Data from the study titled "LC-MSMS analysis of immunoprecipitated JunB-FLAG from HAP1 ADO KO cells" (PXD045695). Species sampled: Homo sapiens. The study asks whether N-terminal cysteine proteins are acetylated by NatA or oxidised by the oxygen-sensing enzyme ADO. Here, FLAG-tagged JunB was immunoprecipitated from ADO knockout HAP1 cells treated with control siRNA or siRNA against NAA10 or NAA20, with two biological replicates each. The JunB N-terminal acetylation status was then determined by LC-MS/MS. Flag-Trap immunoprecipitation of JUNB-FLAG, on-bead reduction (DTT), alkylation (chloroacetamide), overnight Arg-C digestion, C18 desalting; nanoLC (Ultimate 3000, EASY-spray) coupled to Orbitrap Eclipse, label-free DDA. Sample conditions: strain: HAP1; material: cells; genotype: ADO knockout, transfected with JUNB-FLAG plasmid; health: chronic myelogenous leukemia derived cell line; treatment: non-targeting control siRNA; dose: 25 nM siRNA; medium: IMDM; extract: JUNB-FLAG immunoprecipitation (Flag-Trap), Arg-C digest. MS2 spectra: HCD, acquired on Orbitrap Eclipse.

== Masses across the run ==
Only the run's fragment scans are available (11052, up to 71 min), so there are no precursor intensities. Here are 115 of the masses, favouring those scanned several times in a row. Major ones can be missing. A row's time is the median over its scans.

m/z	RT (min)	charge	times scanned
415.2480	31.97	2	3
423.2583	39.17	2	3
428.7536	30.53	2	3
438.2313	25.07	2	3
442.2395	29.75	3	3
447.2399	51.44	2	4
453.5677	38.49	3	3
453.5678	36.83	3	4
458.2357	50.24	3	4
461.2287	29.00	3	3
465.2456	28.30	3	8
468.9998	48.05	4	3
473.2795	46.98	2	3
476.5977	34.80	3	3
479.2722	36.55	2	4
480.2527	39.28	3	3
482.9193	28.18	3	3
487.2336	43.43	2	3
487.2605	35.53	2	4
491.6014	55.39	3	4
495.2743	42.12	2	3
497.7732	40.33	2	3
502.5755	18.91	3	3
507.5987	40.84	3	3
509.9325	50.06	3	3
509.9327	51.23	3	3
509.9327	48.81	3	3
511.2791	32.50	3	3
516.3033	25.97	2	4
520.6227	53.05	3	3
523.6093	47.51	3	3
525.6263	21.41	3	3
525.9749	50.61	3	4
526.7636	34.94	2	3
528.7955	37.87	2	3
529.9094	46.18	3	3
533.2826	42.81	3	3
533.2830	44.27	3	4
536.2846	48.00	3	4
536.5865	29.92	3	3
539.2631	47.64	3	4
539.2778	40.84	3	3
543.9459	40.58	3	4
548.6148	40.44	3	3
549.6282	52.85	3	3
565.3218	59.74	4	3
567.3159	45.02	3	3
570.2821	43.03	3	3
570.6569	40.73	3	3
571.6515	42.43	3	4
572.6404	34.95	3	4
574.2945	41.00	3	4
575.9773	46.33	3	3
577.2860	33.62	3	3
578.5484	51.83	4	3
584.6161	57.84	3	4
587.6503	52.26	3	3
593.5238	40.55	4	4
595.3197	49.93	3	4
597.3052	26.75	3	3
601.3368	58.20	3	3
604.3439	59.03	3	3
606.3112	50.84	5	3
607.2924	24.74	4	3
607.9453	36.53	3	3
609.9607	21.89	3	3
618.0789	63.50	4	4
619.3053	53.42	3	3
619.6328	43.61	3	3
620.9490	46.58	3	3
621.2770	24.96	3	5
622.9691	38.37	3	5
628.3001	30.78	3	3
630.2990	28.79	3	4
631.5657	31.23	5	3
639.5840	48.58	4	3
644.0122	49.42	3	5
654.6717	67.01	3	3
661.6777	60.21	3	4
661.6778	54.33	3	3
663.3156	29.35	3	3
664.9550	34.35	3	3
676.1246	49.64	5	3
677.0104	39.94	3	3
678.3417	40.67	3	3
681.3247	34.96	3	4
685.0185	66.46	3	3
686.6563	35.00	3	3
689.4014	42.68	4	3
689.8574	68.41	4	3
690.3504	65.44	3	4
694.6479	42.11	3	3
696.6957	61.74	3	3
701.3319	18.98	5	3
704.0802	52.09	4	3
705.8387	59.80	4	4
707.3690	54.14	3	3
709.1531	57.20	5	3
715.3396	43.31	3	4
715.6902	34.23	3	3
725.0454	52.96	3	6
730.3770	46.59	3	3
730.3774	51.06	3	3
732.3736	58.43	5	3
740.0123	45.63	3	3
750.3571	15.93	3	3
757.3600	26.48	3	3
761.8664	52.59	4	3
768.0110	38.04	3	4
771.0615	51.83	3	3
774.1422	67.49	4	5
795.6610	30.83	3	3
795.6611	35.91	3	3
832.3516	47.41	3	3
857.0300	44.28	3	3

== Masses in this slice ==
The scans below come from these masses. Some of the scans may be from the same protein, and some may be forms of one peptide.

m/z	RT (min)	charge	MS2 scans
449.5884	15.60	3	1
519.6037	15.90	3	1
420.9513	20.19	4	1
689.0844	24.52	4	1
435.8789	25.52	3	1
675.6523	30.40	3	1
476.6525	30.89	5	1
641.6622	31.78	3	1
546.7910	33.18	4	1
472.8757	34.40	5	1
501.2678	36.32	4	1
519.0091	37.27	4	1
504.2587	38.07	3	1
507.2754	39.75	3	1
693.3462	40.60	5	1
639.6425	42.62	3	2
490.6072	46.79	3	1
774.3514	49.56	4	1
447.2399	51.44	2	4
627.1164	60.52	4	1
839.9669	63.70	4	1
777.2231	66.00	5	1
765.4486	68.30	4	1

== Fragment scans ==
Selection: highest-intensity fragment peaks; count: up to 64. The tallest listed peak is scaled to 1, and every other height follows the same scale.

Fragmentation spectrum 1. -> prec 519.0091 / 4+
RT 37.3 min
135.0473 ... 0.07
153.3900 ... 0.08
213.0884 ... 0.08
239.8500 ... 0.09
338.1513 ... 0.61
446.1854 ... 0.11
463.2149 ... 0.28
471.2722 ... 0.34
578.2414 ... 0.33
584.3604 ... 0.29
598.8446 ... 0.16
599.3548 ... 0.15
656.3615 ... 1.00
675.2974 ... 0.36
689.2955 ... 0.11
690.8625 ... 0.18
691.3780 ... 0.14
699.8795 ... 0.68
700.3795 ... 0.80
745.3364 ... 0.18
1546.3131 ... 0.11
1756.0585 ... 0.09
Peak identities: 463.2149 [y3]; 578.2414 [y4]; 675.2974 [y5]; 338.1513 [y5++]; 745.3364 [y12++]; 471.2722 [b5]; 584.3604 [b6]; 598.8446 [b11++]; 656.3615 [b12++]; 699.8795 [b13++]; 446.1854 [y3-NH3]; 690.8625 [b13-H2O++]; 213.0884 [int. PD]; 700.3795 [b13++ M+1]
Putative peptide: RVTGGLLDRLDDSPDQC[+57.0215]R
ID confidence: 0.90
Could also be: n/a

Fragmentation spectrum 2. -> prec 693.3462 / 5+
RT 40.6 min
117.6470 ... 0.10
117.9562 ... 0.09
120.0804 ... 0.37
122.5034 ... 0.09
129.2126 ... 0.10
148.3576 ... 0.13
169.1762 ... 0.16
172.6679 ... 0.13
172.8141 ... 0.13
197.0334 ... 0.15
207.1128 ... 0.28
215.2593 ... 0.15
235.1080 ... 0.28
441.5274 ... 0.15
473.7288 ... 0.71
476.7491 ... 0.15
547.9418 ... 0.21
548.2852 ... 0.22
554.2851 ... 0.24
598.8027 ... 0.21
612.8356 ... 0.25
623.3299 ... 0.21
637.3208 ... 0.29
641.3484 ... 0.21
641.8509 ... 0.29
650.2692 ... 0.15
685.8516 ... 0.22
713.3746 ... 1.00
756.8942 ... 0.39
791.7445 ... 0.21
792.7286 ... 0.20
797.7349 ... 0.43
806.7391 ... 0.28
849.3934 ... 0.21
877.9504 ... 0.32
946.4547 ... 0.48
Peak identities: 849.3934 [y7]; 946.4547 [y8]; 473.7288 [y8++]; 637.3208 [b10++]; 685.8516 [b11++]; 806.7391 [b21+++]; 120.0804 [immonium F]
Putative peptide: LREKHGEEFFPTSNSLLHGTHVPSTEEIDR
ID confidence: 0.60
Could also be: something else (prob. 0.40)

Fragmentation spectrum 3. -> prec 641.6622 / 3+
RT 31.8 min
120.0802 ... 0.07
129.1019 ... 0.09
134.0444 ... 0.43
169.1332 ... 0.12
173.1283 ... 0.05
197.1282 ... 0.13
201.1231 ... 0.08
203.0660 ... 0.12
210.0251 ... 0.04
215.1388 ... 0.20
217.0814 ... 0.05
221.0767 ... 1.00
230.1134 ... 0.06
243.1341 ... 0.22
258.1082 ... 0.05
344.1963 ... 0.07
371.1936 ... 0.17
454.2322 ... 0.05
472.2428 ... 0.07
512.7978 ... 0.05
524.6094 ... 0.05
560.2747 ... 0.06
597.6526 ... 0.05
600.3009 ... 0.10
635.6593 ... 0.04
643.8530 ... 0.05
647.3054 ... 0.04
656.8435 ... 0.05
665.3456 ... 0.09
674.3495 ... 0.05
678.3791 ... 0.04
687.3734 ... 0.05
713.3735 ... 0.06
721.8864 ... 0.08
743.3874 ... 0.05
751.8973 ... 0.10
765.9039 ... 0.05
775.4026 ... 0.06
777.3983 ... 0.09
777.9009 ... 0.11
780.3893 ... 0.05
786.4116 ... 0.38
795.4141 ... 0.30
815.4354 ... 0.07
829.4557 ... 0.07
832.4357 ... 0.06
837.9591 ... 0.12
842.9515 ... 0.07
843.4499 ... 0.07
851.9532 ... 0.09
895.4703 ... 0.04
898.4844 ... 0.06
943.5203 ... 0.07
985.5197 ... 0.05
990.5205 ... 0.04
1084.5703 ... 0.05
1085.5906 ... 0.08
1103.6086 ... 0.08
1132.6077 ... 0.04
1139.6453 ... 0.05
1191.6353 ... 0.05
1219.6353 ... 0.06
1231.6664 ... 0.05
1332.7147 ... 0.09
Peak identities: 134.0444 [y1]; 221.0767 [y2]; 243.1341 [b2]; 371.1936 [b3]; 472.2428 [b4]; 600.3009 [b5]; 815.4354 [b7]; 943.5203 [b8]; 1139.6453 [b10]; 643.8530 [b11++]; 687.3734 [b12++]; 751.8973 [b13++]; 795.4141 [b14++]; 851.9532 [b15++]; 895.4703 [b16++]; 203.0660 [y2-H2O]; 454.2322 [b4-H2O]; 678.3791 [b12-H2O++]; 743.3874 [b13-NH3++]; 786.4116 [b14-H2O++]; 842.9515 [b15-H2O++]; 843.4499 [b15-NH3++]; 215.1388 [a2]; 635.6593 [parent-H2O+++]; 169.1332 [int. PV-CO]; 173.1283 [int. SL-CO]; 197.1282 [int. PV]; 201.1231 [int. SL]; 217.0814 [int. SE]; 230.1134 [int. QT]; 258.1082 [int. EQ]; 344.1963 [int. PVF]; 560.2747 [int. PVFSE]; 647.3054 [int. PVFSES]; 120.0802 [immonium F]
Putative peptide: LEQTQKSKPVFSESLSD
ID confidence: 0.99
Could also be: n/a

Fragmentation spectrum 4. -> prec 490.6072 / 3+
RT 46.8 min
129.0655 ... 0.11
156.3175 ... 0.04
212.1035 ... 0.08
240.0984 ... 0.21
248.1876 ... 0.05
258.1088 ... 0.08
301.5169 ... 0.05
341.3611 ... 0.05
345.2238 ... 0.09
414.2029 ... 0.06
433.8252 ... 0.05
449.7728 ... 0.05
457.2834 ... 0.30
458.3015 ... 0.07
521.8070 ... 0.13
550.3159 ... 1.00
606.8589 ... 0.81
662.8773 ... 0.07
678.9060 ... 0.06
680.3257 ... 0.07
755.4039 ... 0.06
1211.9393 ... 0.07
Peak identities: 345.2238 [y3]; 457.2834 [y8++]; 521.8070 [y9++]; 550.3159 [y10++]; 606.8589 [y11++]; 258.1088 [b2]; 240.0984 [b2-H2O]
Putative peptide: EQLGEARDLLLGR
ID confidence: 0.99
Could also be: n/a

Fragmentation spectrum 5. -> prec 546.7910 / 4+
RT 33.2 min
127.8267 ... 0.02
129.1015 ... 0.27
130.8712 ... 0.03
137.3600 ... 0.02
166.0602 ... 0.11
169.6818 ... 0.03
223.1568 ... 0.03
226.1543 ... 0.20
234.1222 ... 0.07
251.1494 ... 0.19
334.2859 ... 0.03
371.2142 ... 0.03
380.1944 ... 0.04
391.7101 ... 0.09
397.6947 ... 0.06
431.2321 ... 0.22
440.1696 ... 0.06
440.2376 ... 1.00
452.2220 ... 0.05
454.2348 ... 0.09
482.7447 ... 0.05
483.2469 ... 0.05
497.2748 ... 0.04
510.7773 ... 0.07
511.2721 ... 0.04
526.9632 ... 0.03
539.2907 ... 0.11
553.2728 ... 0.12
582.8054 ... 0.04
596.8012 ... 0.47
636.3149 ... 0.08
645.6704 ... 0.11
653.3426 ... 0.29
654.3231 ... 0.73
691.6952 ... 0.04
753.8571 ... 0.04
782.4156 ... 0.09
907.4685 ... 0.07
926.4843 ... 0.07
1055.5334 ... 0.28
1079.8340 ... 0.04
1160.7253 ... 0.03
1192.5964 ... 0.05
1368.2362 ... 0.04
Peak identities: 452.2220 [y3]; 553.2728 [y4]; 654.3231 [y5]; 782.4156 [y6]; 391.7101 [y6++]; 440.2376 [y7++]; 582.8054 [y10++]; 251.1494 [b2]; 380.1944 [b3]; 397.6947 [b6++]; 907.4685 [b7]; 454.2348 [b7++]; 510.7773 [b8++]; 539.2907 [b9++]; 653.3426 [b11++]; 636.3149 [y5-H2O]; 431.2321 [y7-H2O++]; 223.1568 [a2]; 226.1543 [int. PK]
Putative peptide: IHEEREILGLDPKTTYNR
ID confidence: 0.90
Could also be: IHEEREILGDLPKTTYNR (prob. 0.10)

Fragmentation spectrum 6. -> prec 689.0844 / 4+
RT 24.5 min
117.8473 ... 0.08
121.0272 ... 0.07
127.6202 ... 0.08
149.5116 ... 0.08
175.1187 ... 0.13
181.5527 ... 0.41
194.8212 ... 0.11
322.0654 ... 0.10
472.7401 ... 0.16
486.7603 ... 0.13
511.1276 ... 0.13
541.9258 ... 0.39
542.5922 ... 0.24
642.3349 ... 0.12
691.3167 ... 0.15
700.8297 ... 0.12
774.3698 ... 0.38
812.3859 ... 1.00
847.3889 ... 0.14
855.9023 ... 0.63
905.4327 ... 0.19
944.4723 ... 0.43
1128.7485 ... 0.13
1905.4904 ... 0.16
Peak identities: 175.1187 [y1]; 812.3859 [y13++]; 541.9258 [y13+++]; 855.9023 [y14++]; 905.4327 [y15++]; 774.3698 [b7]; 944.4723 [b9]; 472.7401 [b9++]; 691.3167 [y11-NH3++]; 847.3889 [y14-NH3++]
Putative peptide: TDVKSQDVAVSPQQQQC[+57.0215]SKSYVDR
ID confidence: 0.60
Could also be: something else (prob. 0.40)

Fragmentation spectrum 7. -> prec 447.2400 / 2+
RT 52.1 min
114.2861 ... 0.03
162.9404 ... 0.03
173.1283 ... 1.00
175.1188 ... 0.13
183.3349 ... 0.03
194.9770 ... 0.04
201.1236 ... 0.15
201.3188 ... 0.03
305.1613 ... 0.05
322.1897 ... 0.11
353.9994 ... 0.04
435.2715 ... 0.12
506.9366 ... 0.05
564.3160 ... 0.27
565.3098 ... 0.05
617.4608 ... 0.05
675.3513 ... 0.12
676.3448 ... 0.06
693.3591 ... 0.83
Peak identities: 175.1188 [y1]; 435.2715 [y3]; 564.3160 [y4]; 693.3591 [y5]; 201.1236 [b2]; 675.3513 [y5-H2O]; 173.1283 [a2]
Putative peptide: TVEEFLR
ID confidence: 0.90
Could also be: VTEIFER (prob. 0.05)

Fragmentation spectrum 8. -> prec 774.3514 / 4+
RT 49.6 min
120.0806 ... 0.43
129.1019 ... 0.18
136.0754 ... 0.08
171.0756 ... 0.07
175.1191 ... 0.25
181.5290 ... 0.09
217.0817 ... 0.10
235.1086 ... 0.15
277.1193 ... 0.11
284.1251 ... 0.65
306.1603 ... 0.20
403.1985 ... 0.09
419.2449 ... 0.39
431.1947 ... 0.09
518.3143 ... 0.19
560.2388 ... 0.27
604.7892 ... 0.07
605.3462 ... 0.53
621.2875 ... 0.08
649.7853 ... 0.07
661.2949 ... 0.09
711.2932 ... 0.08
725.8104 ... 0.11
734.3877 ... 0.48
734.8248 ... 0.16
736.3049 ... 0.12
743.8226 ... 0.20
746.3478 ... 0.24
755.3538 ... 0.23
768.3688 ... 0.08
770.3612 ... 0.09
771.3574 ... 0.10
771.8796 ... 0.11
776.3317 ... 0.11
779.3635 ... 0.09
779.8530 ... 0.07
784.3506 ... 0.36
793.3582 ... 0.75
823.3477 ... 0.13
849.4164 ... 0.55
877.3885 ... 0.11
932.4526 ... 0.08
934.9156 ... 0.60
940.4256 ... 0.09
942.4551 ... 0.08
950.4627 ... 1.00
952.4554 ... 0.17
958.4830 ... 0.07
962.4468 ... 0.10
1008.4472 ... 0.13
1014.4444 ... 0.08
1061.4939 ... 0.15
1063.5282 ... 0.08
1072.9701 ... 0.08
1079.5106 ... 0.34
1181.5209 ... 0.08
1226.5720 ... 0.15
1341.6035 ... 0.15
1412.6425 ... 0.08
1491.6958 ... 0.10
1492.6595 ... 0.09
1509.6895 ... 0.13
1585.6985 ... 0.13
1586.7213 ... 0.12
Peak identities: 175.1191 [y1]; 306.1603 [y2]; 419.2449 [y3]; 518.3143 [y4]; 605.3462 [y5]; 734.3877 [y6]; 849.4164 [y7]; 950.4627 [y8]; 1079.5106 [y9]; 1226.5720 [y10]; 1341.6035 [y11]; 1412.6425 [y12]; 1509.6895 [y13]; 755.3538 [y13++]; 621.2875 [b7]; 736.3049 [b8]; 823.3477 [b9]; 649.7853 [b13++]; 743.8226 [b15++]; 1585.6985 [b16]; 793.3582 [b16++]; 934.9156 [b19++]; 1008.4472 [b20++]; 1072.9701 [b21++]; 932.4526 [y8-H2O]; 1061.4939 [y9-H2O]; 604.7892 [y10-H2O++]; 1491.6958 [y13-H2O]; 1492.6595 [y13-NH3]; 746.3478 [y13-H2O++]; 734.8248 [b15-H2O++]; 784.3506 [b16-H2O++]; 217.0817 [int. ES]; 277.1193 [int. FE]; 284.1251 [int. PAD]; 431.1947 [int. PADF]; 560.2388 [int. PADFE]; 120.0806 [immonium F]
Putative peptide: KSSSGSSDSKESMSTVPADFETDESVLMR
ID confidence: 0.99
Could also be: n/a

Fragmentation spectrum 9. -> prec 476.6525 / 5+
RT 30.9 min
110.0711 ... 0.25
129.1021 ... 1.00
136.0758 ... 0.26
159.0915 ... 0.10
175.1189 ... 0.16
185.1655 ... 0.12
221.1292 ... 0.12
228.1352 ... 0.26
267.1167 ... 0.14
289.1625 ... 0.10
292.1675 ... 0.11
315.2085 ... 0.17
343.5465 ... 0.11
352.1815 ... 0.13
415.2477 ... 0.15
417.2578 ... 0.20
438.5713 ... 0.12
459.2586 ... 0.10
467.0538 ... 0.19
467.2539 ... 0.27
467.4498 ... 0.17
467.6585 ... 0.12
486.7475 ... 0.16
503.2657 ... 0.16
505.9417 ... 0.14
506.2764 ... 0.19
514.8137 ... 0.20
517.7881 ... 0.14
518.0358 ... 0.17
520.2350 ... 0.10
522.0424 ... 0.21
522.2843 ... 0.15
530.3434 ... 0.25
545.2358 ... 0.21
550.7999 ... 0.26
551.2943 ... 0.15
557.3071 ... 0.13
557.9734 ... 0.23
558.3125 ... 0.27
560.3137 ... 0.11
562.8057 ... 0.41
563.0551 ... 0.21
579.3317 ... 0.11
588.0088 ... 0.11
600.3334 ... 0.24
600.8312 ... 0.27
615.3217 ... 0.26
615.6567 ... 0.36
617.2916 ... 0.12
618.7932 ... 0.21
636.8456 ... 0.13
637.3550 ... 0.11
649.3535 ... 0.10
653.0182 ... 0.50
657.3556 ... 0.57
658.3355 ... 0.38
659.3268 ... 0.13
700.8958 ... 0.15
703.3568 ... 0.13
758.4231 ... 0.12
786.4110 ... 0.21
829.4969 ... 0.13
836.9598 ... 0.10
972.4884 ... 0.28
Peak identities: none made
Putative peptide: none found

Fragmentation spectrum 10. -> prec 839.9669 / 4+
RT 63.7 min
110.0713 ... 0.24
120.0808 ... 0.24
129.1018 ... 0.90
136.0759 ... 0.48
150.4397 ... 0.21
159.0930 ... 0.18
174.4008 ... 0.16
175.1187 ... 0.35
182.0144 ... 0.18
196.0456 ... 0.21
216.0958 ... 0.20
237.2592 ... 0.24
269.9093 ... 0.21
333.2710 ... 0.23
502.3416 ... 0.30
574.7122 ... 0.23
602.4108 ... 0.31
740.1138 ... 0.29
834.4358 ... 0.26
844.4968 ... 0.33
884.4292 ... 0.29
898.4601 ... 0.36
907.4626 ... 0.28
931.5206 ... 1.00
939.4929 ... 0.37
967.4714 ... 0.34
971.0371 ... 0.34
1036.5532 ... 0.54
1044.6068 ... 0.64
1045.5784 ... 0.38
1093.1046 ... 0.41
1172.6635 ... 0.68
Peak identities: 175.1187 [y1]; 502.3416 [y4]; 844.4968 [y7]; 931.5206 [y8]; 1044.6068 [y9]; 1172.6635 [y10]; 1036.5532 [b18++]; 1093.1046 [b19++]; 159.0930 [immonium W]
Putative peptide: KLWVSSLEKKAEELTSQNIQLSNEVTLLR
ID confidence: 0.90
Could also be: n/a

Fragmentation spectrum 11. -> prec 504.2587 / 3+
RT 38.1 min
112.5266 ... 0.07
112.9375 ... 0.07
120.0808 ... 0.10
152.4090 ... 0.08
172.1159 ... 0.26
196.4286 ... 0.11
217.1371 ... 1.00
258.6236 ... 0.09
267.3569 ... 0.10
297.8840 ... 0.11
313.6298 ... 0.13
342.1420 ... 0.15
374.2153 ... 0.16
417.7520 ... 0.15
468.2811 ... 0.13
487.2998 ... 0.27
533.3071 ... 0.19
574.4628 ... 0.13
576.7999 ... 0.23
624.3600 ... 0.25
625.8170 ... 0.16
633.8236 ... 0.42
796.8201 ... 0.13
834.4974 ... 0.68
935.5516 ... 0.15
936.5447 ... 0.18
Peak identities: 374.2153 [y4]; 487.2998 [y5]; 624.3600 [y6]; 834.4974 [y8]; 417.7520 [y8++]; 935.5516 [y9]; 468.2811 [y9++]; 576.7999 [y11++]; 633.8236 [y12++]; 217.1371 [a2]
Putative peptide: MLNGC[+57.0215]TPLHLAAGR
ID confidence: 0.99
Could also be: n/a

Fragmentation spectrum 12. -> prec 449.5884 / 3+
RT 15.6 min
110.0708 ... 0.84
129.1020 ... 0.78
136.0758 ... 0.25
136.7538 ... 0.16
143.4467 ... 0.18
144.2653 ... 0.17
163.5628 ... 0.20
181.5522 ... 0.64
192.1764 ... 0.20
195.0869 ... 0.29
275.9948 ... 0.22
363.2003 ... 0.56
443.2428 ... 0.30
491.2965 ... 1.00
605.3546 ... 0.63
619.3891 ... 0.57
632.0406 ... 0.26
Peak identities: 363.2003 [y3]; 491.2965 [y4]; 619.3891 [y5]; 605.3546 [y10++]; 195.0869 [b2]; 110.0708 [immonium H]; 136.0758 [immonium Y]
Putative peptide: HGLYEKKKTSR
ID confidence: 0.99
Could also be: n/a

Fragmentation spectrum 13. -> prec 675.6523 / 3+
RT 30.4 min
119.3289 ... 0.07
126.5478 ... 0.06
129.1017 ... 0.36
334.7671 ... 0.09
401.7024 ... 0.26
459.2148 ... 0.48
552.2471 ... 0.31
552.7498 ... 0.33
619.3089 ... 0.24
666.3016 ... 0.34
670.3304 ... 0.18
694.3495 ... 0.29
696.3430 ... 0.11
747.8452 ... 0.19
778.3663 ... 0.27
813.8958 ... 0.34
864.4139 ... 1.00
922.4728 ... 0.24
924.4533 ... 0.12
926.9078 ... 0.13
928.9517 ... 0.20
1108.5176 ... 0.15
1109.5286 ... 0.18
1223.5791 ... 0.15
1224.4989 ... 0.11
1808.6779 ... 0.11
Peak identities: 694.3495 [y5]; 922.4728 [y7]; 1108.5176 [y9]; 401.7024 [b6++]; 459.2148 [b7++]; 552.2471 [b9++]; 666.3016 [b11++]; 747.8452 [b12++]; 670.3304 [b5-NH3]; 552.7498 [b9++ M+1]; 1109.5286 [y9 M+1]
Putative peptide: RRPYNDDADIDYINER
ID confidence: 0.90
Could also be: n/a

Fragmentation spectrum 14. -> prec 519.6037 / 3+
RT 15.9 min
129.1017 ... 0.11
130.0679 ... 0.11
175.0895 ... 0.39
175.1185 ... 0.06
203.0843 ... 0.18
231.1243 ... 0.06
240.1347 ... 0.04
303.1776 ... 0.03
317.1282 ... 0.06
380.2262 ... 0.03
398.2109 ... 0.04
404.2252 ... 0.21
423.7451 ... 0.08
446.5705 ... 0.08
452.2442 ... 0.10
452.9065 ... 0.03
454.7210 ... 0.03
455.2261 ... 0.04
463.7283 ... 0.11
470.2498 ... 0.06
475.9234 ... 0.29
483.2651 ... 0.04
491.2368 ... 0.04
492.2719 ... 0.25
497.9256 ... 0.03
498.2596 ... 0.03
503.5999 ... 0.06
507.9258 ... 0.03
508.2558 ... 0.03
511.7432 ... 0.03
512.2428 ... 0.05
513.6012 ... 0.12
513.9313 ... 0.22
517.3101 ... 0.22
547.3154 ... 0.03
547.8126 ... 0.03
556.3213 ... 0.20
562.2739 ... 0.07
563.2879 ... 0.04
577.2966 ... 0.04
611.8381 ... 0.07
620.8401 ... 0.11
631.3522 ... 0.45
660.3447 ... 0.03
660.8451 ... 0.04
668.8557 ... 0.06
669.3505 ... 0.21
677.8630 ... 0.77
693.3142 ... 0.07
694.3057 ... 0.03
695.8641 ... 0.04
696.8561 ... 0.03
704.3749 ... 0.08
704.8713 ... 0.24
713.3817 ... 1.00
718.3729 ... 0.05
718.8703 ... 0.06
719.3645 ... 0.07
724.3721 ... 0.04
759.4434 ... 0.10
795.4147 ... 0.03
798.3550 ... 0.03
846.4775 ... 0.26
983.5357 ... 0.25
Peak identities: 175.1185 [y1]; 303.1776 [y2]; 404.2252 [y3]; 517.3101 [y4]; 631.3522 [y5]; 759.4434 [y6]; 380.2262 [y6++]; 846.4775 [y7]; 423.7451 [y7++]; 983.5357 [y8]; 492.2719 [y8++]; 556.3213 [y9++]; 620.8401 [y10++]; 677.8630 [y11++]; 452.2442 [y11+++]; 713.3817 [y12++]; 475.9234 [y12+++]; 203.0843 [b2]; 317.1282 [b3]; 798.3550 [b7]; 463.7283 [b8++]; 577.2966 [b10++]; 483.2651 [y8-H2O++]; 547.3154 [y9-H2O++]; 547.8126 [y9-NH3++]; 611.8381 [y10-H2O++]; 668.8557 [y11-H2O++]; 669.3505 [y11-NH3++]; 704.3749 [y12-H2O++]; 704.8713 [y12-NH3++]; 693.3142 [b6-H2O]; 454.7210 [b8-H2O++]; 511.7432 [b9-H2O++]; 512.2428 [b9-NH3++]; 175.0895 [a2]; 513.6012 [parent-H2O+++]; 513.9313 [parent-NH3+++]
Putative peptide: MANEKHSKNITQR
ID confidence: 0.99
Could also be: n/a

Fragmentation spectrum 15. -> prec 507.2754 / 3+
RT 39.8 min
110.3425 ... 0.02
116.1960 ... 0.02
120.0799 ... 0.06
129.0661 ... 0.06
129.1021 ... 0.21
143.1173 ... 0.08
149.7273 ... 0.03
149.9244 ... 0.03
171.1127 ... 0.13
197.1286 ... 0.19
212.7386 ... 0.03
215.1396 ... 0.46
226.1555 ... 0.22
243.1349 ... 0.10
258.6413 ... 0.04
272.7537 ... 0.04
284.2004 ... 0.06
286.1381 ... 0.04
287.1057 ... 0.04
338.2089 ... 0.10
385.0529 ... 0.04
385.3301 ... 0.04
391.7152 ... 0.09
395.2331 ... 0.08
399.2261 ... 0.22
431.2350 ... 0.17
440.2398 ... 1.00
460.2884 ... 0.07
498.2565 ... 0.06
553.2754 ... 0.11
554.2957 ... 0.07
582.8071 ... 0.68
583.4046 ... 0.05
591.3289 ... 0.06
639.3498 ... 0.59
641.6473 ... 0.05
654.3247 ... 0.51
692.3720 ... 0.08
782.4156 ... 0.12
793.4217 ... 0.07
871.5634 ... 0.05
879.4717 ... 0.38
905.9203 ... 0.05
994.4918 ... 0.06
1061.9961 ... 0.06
Relative to scan 5, this peptide measures about 664.33 Da lighter. Shared peaks include scan 5's y4, y5, y6, y6++, y7++ and y10++. Moved by the same mass: scan 5's b7 to 243.1349 (b2 here).
Peak identities: 553.2754 [y4]; 654.3247 [y5]; 782.4156 [y6]; 391.7152 [y6++]; 879.4717 [y7]; 440.2398 [y7++]; 994.4918 [y8]; 554.2957 [y9++]; 582.8071 [y10++]; 639.3498 [y11++]; 243.1349 [b2]; 431.2350 [y7-H2O++]; 338.2089 [b3-H2O]; 395.2331 [b4-H2O]; 215.1396 [a2]; 143.1173 [int. LG-CO]; 171.1127 [int. LG]; 226.1555 [int. PK]; 284.2004 [int. ILG]; 399.2261 [int. LGLD]
Putative peptide: EILGLDPKTTYNR
ID confidence: 0.99
Could also be: n/a

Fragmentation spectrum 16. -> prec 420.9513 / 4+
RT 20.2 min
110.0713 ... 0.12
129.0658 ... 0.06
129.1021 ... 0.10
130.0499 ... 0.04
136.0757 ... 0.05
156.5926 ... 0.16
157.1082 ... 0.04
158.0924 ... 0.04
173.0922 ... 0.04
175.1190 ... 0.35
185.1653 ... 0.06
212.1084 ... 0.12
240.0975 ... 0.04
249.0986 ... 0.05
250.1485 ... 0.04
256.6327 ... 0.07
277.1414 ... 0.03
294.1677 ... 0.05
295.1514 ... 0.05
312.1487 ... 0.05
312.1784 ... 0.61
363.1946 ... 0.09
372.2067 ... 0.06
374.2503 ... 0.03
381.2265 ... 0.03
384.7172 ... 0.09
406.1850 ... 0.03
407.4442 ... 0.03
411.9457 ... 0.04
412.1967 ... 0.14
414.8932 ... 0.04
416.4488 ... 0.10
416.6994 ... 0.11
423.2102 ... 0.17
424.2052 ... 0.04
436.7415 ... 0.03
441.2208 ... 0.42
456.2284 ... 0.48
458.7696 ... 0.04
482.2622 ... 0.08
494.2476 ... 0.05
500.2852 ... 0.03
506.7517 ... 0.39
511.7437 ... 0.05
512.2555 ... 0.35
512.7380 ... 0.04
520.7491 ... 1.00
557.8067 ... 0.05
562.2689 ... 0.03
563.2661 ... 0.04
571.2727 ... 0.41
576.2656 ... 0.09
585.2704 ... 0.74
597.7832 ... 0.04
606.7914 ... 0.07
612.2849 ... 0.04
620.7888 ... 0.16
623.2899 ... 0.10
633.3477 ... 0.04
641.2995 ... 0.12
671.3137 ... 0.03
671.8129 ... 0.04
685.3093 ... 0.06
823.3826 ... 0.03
Peak identities: 175.1190 [y1]; 312.1784 [y2]; 156.5926 [y2++]; 441.2208 [y3]; 512.2555 [y4]; 256.6327 [y4++]; 641.2995 [y5]; 250.1485 [b3++]; 363.1946 [b5++]; 456.2284 [b7++]; 520.7491 [b8++]; 585.2704 [b9++]; 620.7888 [b10++]; 685.3093 [b11++]; 157.1082 [y1-H2O]; 158.0924 [y1-NH3]; 294.1677 [y2-H2O]; 295.1514 [y2-NH3]; 423.2102 [y3-H2O]; 212.1084 [y3-H2O++]; 494.2476 [y4-H2O]; 623.2899 [y5-H2O]; 312.1487 [y5-H2O++]; 482.2622 [b3-NH3]; 823.3826 [b6-NH3]; 412.1967 [b6-NH3++]; 511.7437 [b8-H2O++]; 576.2656 [b9-H2O++]; 416.4488 [parent-H2O++++]; 416.6994 [parent-NH3++++]; 110.0713 [immonium H]
Putative peptide: RWRPEDAEEAEHR
ID confidence: 0.99
Could also be: n/a

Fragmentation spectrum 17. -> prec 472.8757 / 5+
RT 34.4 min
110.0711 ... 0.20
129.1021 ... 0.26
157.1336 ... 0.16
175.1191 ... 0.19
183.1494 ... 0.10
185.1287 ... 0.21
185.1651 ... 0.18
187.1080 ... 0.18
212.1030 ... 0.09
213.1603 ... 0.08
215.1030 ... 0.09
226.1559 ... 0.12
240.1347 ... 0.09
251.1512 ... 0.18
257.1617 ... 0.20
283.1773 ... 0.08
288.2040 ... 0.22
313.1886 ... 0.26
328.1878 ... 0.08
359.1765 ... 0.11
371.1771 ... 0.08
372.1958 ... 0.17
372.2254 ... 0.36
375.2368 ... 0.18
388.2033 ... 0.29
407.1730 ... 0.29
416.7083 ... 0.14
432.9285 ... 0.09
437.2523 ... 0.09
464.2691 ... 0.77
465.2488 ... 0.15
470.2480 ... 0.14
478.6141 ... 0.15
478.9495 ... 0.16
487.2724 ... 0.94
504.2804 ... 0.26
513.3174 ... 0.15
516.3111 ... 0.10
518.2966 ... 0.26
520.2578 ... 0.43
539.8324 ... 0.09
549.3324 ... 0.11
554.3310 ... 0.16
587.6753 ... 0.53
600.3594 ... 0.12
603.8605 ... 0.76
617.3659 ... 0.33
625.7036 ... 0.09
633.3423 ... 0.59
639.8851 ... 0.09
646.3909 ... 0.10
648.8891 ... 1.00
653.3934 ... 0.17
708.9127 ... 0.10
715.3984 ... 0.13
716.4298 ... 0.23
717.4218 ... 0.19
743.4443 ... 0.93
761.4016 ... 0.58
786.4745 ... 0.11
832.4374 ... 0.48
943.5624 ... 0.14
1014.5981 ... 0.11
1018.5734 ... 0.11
Peak identities: 175.1191 [y1]; 288.2040 [y2]; 518.2966 [y4]; 646.3909 [y5]; 743.4443 [y6]; 372.2254 [y6++]; 943.5624 [y8]; 1014.5981 [y9]; 648.8891 [y12++]; 432.9285 [y12+++]; 717.4218 [y13++]; 478.6141 [y13+++]; 516.3111 [y14+++]; 549.3324 [y15+++]; 587.6753 [y16+++]; 257.1617 [b2]; 388.2033 [b3]; 487.2724 [b4]; 600.3594 [b5]; 464.2691 [b8++]; 639.8851 [y12-H2O++]; 240.1347 [b2-NH3]; 371.1771 [b3-NH3]; 470.2480 [b4-NH3]; 185.1651 [int. VI-CO]; 187.1080 [int. DV-CO]; 213.1603 [int. VI]; 215.1030 [int. DV]; 226.1559 [int. PK]; 251.1512 [int. LH]; 283.1773 [int. PGK]; 328.1878 [int. VID]; 359.1765 [int. QMV]; 465.2488 [int. DVLH]; 554.3310 [int. PGKATV]; 110.0711 [immonium H]; 478.9495 [y13+++ M+1]
Putative peptide: KQMVIDVLHPGKATVPKTEIR
ID confidence: 0.99
Could also be: n/a
Probably co-isolated: QTVLESIR [z=2] - 375.2368 [y3]; 504.2804 [y4]; 617.3659 [y5]; 716.4298 [y6]

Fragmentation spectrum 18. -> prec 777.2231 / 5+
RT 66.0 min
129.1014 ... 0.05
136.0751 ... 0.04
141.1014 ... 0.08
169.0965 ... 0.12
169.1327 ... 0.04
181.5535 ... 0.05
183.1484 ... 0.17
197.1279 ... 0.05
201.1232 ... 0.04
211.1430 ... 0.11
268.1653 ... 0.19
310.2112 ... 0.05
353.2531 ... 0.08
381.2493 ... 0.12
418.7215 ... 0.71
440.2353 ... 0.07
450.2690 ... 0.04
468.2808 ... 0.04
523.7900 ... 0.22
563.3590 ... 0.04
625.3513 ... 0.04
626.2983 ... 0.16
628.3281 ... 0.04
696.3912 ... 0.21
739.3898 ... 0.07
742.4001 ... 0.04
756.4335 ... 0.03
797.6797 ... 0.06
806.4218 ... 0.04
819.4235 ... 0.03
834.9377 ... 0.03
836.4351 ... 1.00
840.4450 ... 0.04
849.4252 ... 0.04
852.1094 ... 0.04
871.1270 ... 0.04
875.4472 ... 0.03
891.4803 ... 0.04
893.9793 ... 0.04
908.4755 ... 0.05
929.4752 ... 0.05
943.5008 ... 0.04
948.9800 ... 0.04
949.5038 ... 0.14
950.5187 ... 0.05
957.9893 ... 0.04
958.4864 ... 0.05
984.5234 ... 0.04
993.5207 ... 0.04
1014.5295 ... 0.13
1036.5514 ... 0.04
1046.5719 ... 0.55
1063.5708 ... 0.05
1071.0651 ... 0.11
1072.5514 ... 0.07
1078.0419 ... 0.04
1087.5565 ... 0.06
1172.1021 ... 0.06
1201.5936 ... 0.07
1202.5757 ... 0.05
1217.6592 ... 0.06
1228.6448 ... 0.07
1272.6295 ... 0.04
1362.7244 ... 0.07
Peak identities: 440.2353 [y4]; 626.2983 [y6]; 739.3898 [y7]; 836.4351 [y8]; 418.7215 [y8++]; 1046.5719 [y10]; 523.7900 [y10++]; 169.0965 [b2]; 268.1653 [b3]; 381.2493 [b4]; 468.2808 [b5]; 696.3912 [b7]; 628.3281 [b12++]; 742.4001 [b14++]; 806.4218 [b15++]; 834.9377 [b16++]; 891.4803 [b17++]; 948.9800 [b18++]; 908.4755 [b26+++]; 1217.6592 [b35+++]; 450.2690 [b5-H2O]; 563.3590 [b6-H2O]; 141.1014 [a2]; 353.2531 [a4]; 169.1327 [int. PV-CO]; 183.1484 [int. LP-CO]; 197.1279 [int. PV]; 201.1232 [int. LS]; 211.1430 [int. LP]; 310.2112 [int. PVL]; 625.3513 [int. PVLSID]
Putative peptide: APVLSIDPPVHEVEQGIDAKWSLALGLPLPLGEHAGR
ID confidence: 0.99
Could also be: n/a

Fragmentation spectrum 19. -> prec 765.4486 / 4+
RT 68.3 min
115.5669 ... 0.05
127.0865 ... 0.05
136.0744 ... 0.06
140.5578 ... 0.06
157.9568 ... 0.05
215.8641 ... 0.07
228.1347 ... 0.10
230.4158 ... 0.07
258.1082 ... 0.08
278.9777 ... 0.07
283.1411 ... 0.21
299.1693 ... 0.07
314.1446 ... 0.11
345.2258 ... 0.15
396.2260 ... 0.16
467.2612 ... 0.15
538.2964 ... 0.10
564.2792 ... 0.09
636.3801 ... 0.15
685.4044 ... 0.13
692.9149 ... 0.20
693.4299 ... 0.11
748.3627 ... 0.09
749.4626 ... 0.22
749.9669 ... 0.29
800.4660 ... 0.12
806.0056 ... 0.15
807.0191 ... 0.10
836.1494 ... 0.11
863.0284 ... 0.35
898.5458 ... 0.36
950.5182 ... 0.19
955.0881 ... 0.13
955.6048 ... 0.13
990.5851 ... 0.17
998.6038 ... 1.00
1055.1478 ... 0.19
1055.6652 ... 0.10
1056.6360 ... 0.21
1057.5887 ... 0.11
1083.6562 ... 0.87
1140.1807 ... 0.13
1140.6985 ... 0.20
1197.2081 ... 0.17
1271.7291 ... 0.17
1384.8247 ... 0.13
Peak identities: 345.2258 [y3]; 800.4660 [y7]; 636.3801 [y12++]; 1384.8247 [y13]; 692.9149 [y13++]; 749.4626 [y14++]; 806.0056 [y15++]; 863.0284 [y16++]; 898.5458 [y17++]; 955.0881 [y18++]; 998.6038 [y19++]; 1055.1478 [y20++]; 1083.6562 [y21++]; 1197.2081 [y23++]; 283.1411 [b3]; 396.2260 [b4]; 467.2612 [b5]; 538.2964 [b6]; 950.5182 [b10]; 127.0865 [a2]; 228.1347 [int. NL]; 314.1446 [int. AQN]; 749.9669 [y14++ M+1]
Putative peptide: GPQLAAQNLGISLANLLLSKGAKNILDVAR
ID confidence: 0.99
Could also be: n/a

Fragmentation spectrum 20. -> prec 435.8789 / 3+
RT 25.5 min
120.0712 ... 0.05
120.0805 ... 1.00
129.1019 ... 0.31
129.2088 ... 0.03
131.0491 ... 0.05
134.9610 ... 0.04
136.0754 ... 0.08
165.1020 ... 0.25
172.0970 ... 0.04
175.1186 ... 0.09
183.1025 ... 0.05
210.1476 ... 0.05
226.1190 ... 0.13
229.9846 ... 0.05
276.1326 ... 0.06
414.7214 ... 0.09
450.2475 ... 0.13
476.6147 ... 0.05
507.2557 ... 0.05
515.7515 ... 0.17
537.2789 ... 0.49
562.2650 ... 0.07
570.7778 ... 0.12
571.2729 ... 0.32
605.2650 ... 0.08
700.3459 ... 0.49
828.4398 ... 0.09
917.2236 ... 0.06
Peak identities: 175.1186 [y1]; 450.2475 [y3]; 537.2789 [y4]; 700.3459 [y5]; 828.4398 [y6]; 414.7214 [y6++]; 515.7515 [y8++]; 276.1326 [b2]; 570.7778 [y9-H2O++]; 571.2729 [y9-NH3++]; 120.0805 [immonium F]; 136.0754 [immonium Y]
Putative peptide: FQSDKYSFQR
ID confidence: 0.99
Could also be: n/a

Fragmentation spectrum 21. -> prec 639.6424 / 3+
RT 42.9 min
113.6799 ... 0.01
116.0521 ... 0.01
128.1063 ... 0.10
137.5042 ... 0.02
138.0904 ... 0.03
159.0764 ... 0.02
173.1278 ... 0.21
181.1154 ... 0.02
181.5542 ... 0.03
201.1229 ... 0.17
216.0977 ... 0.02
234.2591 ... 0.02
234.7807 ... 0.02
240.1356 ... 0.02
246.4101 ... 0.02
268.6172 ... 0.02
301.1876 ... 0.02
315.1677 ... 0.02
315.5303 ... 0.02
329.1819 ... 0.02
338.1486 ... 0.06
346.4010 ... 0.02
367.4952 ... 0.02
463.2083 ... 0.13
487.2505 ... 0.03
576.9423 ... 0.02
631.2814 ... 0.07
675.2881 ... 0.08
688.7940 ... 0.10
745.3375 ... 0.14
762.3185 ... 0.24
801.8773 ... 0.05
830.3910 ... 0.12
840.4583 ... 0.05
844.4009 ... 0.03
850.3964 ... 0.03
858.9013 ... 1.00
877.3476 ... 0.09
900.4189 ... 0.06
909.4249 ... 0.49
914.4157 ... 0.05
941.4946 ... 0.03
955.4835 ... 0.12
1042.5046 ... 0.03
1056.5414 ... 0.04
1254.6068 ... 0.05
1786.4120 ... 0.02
Relative to scan 1, this peptide measures about 156.10 Da lighter. Shared peaks include that scan's y3, y5, y5++ and y12++. Moved by the same mass: that scan's b5 to 315.1677 (b4 here).
Peak identities: 463.2083 [y3]; 675.2881 [y5]; 338.1486 [y5++]; 762.3185 [y6]; 877.3476 [y7]; 631.2814 [y10++]; 688.7940 [y11++]; 745.3375 [y12++]; 801.8773 [y13++]; 830.3910 [y14++]; 858.9013 [y15++]; 909.4249 [y16++]; 201.1229 [b2]; 315.1677 [b4]; 850.3964 [y15-NH3++]; 900.4189 [y16-H2O++]; 240.1356 [b3-H2O]; 173.1278 [a2]; 159.0764 [int. TG]; 216.0977 [int. TGG]; 329.1819 [int. TGGL]
Putative peptide: VTGGLLDRLDDSPDQC[+57.0215]R
ID confidence: 0.99
Could also be: n/a

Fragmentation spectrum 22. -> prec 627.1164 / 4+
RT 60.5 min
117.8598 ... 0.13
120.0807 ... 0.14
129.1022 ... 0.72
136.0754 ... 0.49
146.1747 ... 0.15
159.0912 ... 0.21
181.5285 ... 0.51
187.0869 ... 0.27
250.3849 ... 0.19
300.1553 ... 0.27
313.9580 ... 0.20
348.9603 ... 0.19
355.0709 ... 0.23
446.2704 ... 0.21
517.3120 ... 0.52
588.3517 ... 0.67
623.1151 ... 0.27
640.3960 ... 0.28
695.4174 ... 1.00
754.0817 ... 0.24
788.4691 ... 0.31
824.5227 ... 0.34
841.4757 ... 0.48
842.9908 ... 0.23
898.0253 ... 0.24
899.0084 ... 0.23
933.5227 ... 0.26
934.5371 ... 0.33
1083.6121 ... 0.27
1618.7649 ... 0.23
Peak identities: 446.2704 [y4]; 517.3120 [y5]; 588.3517 [y6]; 788.4691 [y8]; 695.4174 [y13++]; 841.4757 [y15++]; 898.0253 [y16++]; 933.5227 [y17++]; 640.3960 [b6]; 824.5227 [b8]; 300.1553 [int. LAD]; 120.0807 [immonium F]; 136.0754 [immonium Y]
Putative peptide: KVLADLAIYEPKTFKSLAALASR
ID confidence: 0.90
Could also be: n/a

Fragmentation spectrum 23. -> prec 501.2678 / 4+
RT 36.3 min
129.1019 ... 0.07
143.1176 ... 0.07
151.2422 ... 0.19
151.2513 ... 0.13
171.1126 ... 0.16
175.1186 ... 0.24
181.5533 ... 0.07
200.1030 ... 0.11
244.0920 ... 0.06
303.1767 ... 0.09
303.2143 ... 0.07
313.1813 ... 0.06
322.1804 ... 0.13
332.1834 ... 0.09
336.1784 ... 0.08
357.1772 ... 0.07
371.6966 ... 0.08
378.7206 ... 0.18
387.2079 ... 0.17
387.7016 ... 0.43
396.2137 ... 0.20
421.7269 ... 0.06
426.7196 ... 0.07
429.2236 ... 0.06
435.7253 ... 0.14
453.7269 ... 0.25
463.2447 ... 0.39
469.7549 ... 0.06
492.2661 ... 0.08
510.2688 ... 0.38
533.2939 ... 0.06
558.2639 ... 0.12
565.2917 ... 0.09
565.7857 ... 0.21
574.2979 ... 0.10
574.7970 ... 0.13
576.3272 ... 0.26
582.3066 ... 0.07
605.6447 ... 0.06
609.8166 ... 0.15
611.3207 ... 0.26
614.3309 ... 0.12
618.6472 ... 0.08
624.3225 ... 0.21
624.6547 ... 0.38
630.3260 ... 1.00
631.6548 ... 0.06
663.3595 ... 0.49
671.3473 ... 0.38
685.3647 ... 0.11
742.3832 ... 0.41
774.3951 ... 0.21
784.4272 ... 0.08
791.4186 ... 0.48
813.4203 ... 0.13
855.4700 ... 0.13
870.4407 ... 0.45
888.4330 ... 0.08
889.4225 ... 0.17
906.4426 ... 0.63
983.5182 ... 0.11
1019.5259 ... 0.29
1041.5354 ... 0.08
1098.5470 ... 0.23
Peak identities: 175.1186 [y1]; 303.2143 [y2]; 463.2447 [y3]; 576.3272 [y4]; 663.3595 [y5]; 332.1834 [y5++]; 791.4186 [y6]; 396.2137 [y6++]; 906.4426 [y7]; 453.7269 [y7++]; 1019.5259 [y8]; 510.2688 [y8++]; 574.2979 [y9++]; 609.8166 [y10++]; 582.3066 [y14+++]; 611.3207 [y15+++]; 630.3260 [y16+++]; 171.1126 [b2]; 671.3473 [b6]; 336.1784 [b6++]; 784.4272 [b7]; 855.4700 [b8]; 983.5182 [b9]; 492.2661 [b9++]; 774.3951 [y6-NH3]; 387.2079 [y6-H2O++]; 387.7016 [y6-NH3++]; 888.4330 [y7-H2O]; 889.4225 [y7-NH3]; 565.2917 [y9-H2O++]; 565.7857 [y9-NH3++]; 143.1176 [a2]; 200.1030 [int. AQ]; 244.0920 [int. DQ]; 357.1772 [int. QLD]; 574.7970 [y9++ M+1]
Putative peptide: LGSQRELAQLDQSIC[+57.0215]KR
ID confidence: 0.99
Could also be: n/a

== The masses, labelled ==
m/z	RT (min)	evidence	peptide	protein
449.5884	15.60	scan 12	HGLYEKKKTSR	RPS24
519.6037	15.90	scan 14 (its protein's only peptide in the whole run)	MANEKHSKNITQR	SERP1 (or a close relative) (rests on one peptide)
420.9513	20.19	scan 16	RWRPEDAEEAEHR	SLBP
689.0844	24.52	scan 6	TDVKSQDVAVSPQQQQC[+57.0215]SKSYVDR (uncertain)	EDC3, if the peptide is right
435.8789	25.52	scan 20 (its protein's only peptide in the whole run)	FQSDKYSFQR	SACS (rests on one peptide)
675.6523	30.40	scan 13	RRPYNDDADIDYINER	SYF2
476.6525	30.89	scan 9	no label	-
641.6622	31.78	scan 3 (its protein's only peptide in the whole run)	LEQTQKSKPVFSESLSD	TIMM8A (rests on one peptide)
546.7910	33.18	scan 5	IHEEREILGLDPKTTYNR	POFUT2
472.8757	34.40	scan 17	KQMVIDVLHPGKATVPKTEIR	RPS24
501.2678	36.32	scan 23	LGSQRELAQLDQSIC[+57.0215]KR	DIPK2A
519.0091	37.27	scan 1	RVTGGLLDRLDDSPDQC[+57.0215]R	ANK3
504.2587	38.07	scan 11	MLNGC[+57.0215]TPLHLAAGR	NFKBIE
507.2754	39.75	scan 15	EILGLDPKTTYNR	POFUT2
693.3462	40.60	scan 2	LREKHGEEFFPTSNSLLHGTHVPSTEEIDR (uncertain)	SYF2, if the peptide is right
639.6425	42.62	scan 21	VTGGLLDRLDDSPDQC[+57.0215]R	ANK3
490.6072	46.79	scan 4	EQLGEARDLLLGR	STK11IP
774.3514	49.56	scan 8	KSSSGSSDSKESMSTVPADFETDESVLMR	SLBP
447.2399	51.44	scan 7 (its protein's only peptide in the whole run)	TVEEFLR	OASL (rests on one peptide)
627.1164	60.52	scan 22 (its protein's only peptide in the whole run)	KVLADLAIYEPKTFKSLAALASR	MRPL20 (rests on one peptide)
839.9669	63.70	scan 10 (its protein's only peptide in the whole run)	KLWVSSLEKKAEELTSQNIQLSNEVTLLR	ATF7 (rests on one peptide)
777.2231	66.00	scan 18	APVLSIDPPVHEVEQGIDAKWSLALGLPLPLGEHAGR	EDC3
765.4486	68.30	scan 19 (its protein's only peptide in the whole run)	GPQLAAQNLGISLANLLLSKGAKNILDVAR	HMBS (rests on one peptide)

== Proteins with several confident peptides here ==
- Scans 1 and 21: 2 peptides of Ankyrin-3 (ANK3, Q12955). These scans cover residues 4217-4234 of its 4377 residues.
- Scans 5 and 15: 2 peptides of GDP-fucose protein O-fucosyltransferase 2 (POFUT2, Q9Y2G5). These scans cover residues 393-410 of its 429 residues.
- Scans 8 and 16: 2 peptides of Histone RNA hairpin-binding protein (SLBP, Q14493). These scans cover residues 39-51 and 109-137 of its 270 residues.
- Scans 12 and 17: 2 peptides of Small ribosomal subunit protein eS24 (RPS24, P62847). These scans cover residues 21-41 and 94-104 of its 133 residues.